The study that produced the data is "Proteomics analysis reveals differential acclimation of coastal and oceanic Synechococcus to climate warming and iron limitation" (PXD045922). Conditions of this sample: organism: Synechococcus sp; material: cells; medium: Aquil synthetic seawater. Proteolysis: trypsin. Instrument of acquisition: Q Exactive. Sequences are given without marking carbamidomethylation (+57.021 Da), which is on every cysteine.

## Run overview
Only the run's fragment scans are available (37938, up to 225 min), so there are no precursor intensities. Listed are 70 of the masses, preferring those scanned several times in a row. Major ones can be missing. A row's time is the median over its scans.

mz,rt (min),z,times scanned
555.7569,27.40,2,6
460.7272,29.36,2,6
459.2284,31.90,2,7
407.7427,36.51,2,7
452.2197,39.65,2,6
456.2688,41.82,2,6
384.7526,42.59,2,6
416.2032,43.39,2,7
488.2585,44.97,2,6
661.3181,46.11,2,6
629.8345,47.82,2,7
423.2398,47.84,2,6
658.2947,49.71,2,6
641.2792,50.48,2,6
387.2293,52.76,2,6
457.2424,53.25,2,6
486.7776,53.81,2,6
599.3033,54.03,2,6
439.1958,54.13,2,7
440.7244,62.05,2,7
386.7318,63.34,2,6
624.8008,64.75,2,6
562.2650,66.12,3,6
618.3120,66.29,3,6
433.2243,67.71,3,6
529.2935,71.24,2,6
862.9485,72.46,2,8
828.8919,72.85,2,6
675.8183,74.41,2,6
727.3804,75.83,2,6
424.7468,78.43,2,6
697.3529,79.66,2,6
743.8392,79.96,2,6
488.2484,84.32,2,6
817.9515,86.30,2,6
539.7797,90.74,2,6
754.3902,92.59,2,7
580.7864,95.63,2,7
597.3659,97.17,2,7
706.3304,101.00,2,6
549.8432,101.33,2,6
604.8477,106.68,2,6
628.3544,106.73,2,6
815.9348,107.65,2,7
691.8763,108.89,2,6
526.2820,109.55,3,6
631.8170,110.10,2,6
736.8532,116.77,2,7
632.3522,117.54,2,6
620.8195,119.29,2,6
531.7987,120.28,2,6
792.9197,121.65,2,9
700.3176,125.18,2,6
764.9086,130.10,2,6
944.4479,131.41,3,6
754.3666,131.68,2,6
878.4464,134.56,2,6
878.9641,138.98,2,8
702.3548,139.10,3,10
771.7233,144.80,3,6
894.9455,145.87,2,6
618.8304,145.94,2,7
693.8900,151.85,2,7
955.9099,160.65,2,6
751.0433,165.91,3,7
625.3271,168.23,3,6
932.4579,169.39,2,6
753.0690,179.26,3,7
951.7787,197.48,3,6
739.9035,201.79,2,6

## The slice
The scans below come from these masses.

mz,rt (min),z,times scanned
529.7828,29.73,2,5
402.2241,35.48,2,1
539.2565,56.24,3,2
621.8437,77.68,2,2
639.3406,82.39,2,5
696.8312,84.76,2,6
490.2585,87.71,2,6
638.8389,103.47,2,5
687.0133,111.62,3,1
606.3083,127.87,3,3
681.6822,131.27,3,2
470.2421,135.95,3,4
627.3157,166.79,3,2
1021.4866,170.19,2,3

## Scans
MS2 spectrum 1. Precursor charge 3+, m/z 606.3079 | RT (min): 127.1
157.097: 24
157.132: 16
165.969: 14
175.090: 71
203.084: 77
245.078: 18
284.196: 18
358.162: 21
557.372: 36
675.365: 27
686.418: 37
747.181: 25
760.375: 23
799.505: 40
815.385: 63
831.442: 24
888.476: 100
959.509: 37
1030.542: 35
Peak assignments:
| m/z | ion |
|---|---|
| 675.365 | y6 |
| 831.442 | y8 |
| 888.476 | y9 |
| 959.509 | y10 |
| 1030.542 | y11 |
| 203.084 | b2 |
| 175.090 | a2 |
| 157.097 | internal GV |
| 245.078 | internal DE |
| 358.162 | internal IDE |
Match: MAIDEINAAGGVEVDGKK, good

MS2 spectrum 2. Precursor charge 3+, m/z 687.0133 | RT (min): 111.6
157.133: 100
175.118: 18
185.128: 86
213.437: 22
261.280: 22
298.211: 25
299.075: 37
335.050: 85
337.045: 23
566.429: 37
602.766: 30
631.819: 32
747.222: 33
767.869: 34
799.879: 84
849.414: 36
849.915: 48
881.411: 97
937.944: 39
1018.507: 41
Peak assignments: no assignments
Match: no reliable match

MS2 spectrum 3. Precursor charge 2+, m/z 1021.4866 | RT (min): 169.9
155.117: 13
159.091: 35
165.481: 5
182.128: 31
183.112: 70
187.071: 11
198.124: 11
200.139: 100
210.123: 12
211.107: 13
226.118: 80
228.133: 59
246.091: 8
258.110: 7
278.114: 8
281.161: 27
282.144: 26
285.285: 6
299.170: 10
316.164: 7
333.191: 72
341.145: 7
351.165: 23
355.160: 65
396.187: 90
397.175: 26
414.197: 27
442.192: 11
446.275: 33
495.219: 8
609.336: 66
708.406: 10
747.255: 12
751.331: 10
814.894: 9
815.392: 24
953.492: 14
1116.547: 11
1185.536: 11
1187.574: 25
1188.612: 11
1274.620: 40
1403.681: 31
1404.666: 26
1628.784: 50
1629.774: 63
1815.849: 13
Peak assignments:
| m/z | ion |
|---|---|
| 333.191 | y2 |
| 446.275 | y3 |
| 609.336 | y4 |
| 708.406 | y5 |
| 953.492 | y7 |
| 1116.547 | y8 |
| 1187.574 | y9 |
| 1274.620 | y10 |
| 1403.681 | y11 |
| 1628.784 | y13 |
| 814.894 | y13^2+ |
| 228.133 | b2 |
| 299.170 | b3 |
| 414.197 | b4 |
| 316.164 | y2-NH3 |
| 210.123 | b2-H2O |
| 211.107 | b2-NH3 |
| 281.161 | b3-H2O |
| 282.144 | b3-NH3 |
| 396.187 | b4-H2O |
| 397.175 | b4-NH3 |
| 751.331 | b7-NH3 |
| 200.139 | a2 |
| 187.071 | internal AD |
| 198.124 | internal PQ-CO |
| 226.118 | internal PQ |
| 246.091 | internal NM |
| 258.110 | internal QE |
| 278.114 | internal YN |
| 341.145 | internal DPQ |
| 355.160 | internal PQE |
| 442.192 | internal PQES |
| 159.091 | imm(W) |
| 1629.774 | y13 13C |
Match: QVADPQESAYNMVYLWK, firm

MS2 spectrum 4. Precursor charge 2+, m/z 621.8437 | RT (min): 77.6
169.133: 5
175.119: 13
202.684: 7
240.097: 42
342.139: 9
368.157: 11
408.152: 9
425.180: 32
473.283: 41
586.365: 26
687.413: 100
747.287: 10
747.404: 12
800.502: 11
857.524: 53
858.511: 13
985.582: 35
Peak assignments:
| m/z | ion |
|---|---|
| 175.119 | y1 |
| 473.283 | y4 |
| 586.365 | y5 |
| 687.413 | y6 |
| 800.502 | y7 |
| 857.524 | y8 |
| 985.582 | y9 |
| 240.097 | b2-H2O |
| 368.157 | b3-H2O |
| 425.180 | b4-H2O |
Match: EQQGITLAQVR, firm

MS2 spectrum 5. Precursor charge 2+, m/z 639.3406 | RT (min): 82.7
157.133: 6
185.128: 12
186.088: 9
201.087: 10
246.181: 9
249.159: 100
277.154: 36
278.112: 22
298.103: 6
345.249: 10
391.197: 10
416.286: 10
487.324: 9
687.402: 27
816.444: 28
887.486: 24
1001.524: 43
Peak assignments: no assignments
Match: not identified

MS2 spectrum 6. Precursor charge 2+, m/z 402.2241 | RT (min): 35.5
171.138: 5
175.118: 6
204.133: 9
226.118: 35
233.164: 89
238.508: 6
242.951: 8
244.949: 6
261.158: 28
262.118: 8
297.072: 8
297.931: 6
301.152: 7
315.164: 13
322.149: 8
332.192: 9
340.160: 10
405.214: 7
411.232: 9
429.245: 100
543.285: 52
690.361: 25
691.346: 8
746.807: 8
Peak assignments:
| m/z | ion |
|---|---|
| 204.133 | y2 |
| 332.192 | y3 |
| 429.245 | y4 |
| 543.285 | y5 |
| 690.361 | y6 |
| 261.158 | b2 |
| 315.164 | y3-NH3 |
| 411.232 | y4-H2O |
| 233.164 | a2 |
| 226.118 | internal PQ |
| 262.118 | internal FN |
| 340.160 | internal NPQ |
Match: LFNPQGK, firm

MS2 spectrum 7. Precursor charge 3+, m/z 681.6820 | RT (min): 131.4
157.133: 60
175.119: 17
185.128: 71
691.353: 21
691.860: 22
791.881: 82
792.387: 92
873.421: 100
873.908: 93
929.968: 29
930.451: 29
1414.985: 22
Peak assignments: no assignments
Match: no peptide assigned

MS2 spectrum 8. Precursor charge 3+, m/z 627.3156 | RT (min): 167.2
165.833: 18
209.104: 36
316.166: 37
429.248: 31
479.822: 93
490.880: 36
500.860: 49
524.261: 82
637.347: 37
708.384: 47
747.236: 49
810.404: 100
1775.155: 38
Peak assignments:
| m/z | ion |
|---|---|
| 810.404 | y7 |
| 209.104 | b2 |
| 524.261 | b5 |
| 637.347 | b6 |
| 708.384 | b7 |
| 316.166 | internal PAF |
| 429.248 | internal PAFL |
Match: HAPAFLAFTNPTTNSYK, good

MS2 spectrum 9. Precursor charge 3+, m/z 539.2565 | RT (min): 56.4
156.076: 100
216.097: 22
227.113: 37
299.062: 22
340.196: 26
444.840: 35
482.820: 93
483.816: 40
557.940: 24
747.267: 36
Peak assignments:
| m/z | ion |
|---|---|
| 156.076 | y1 |
| 227.113 | y2 |
| 340.196 | y3 |
| 216.097 | b2 |
Match: TNDAAGDGTTTATVLAH, good

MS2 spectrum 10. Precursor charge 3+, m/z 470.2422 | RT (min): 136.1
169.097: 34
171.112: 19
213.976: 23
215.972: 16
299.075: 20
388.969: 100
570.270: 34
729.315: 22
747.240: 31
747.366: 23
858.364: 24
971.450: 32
Peak assignments:
| m/z | ion |
|---|---|
| 729.315 | y7 |
| 858.364 | y8 |
| 971.450 | y9 |
| 570.270 | y11^2+ |
| 171.112 | b2 |
Match: GLVPAIEAADAMTK, carrying a sodium ion in place of a proton (+21.982 Da) at an undetermined site, tentative

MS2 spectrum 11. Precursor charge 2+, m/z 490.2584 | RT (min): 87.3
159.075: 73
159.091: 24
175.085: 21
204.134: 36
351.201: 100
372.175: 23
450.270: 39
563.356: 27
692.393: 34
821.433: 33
Peak assignments:
| m/z | ion |
|---|---|
| 204.134 | y2 |
| 351.201 | y3 |
| 450.270 | y4 |
| 563.356 | y5 |
| 692.393 | y6 |
| 821.433 | y7 |
| 159.075 | b2 |
| 372.175 | internal EEI |
Match: SAEEIVFGK, firm

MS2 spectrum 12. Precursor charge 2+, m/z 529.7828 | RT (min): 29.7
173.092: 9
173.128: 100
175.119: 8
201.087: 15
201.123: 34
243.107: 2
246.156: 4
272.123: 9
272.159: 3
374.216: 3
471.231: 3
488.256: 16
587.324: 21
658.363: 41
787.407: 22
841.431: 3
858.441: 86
Peak assignments:
| m/z | ion |
|---|---|
| 175.119 | y1 |
| 246.156 | y2 |
| 374.216 | y3 |
| 488.256 | y4 |
| 587.324 | y5 |
| 658.363 | y6 |
| 787.407 | y7 |
| 858.441 | y8 |
| 201.123 | b2 |
| 272.159 | b3 |
| 471.231 | y4-NH3 |
| 173.128 | a2 |
| 173.092 | internal AE-CO |
| 201.087 | internal AE |
| 243.107 | internal NQ |
| 272.123 | internal AEA |
Match: TVAEAVNQAR, firm

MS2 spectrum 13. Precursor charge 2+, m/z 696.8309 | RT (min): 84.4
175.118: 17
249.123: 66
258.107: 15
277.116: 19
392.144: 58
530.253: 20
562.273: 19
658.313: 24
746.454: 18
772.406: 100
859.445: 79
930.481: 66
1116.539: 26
Peak assignments:
| m/z | ion |
|---|---|
| 175.118 | y1 |
| 562.273 | y4 |
| 772.406 | y6 |
| 859.445 | y7 |
| 930.481 | y8 |
| 1116.539 | y10 |
| 277.116 | b2 |
| 392.144 | b3 |
| 249.123 | a2 |
| 258.107 | internal DAA |
Match: FEDAASPLMQQR, firm

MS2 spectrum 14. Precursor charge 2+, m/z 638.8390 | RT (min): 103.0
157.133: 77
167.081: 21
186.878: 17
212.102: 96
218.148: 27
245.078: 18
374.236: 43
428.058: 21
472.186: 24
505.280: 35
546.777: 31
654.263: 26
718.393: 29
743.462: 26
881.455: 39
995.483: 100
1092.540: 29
Peak assignments:
| m/z | ion |
|---|---|
| 218.148 | y2 |
| 374.236 | y4 |
| 505.280 | y5 |
| 718.393 | y7 |
| 881.455 | y8 |
| 995.483 | y9 |
| 1092.540 | y10 |
| 546.777 | y10^2+ |
| 157.133 | a2 |
| 212.102 | internal PN |
Match: AIPNYNVMGVAK, firm

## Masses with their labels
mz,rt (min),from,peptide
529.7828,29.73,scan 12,TVAEAVNQAR
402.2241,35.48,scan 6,LFNPQGK
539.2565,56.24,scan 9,TNDAAGDGTTTATVLAH
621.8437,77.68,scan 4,EQQGITLAQVR
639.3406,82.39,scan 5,unknown
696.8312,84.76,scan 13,FEDAASPLMQQR
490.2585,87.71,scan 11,SAEEIVFGK
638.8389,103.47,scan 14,AIPNYNVMGVAK
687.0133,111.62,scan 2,unknown
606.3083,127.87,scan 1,MAIDEINAAGGVEVDGKK
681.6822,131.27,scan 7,unknown
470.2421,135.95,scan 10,GLVPAIEAADAMTK + a sodium ion in place of a proton (+21.982 Da) (site open) (only a guess)
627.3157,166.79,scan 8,HAPAFLAFTNPTTNSYK
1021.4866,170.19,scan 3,QVADPQESAYNMVYLWK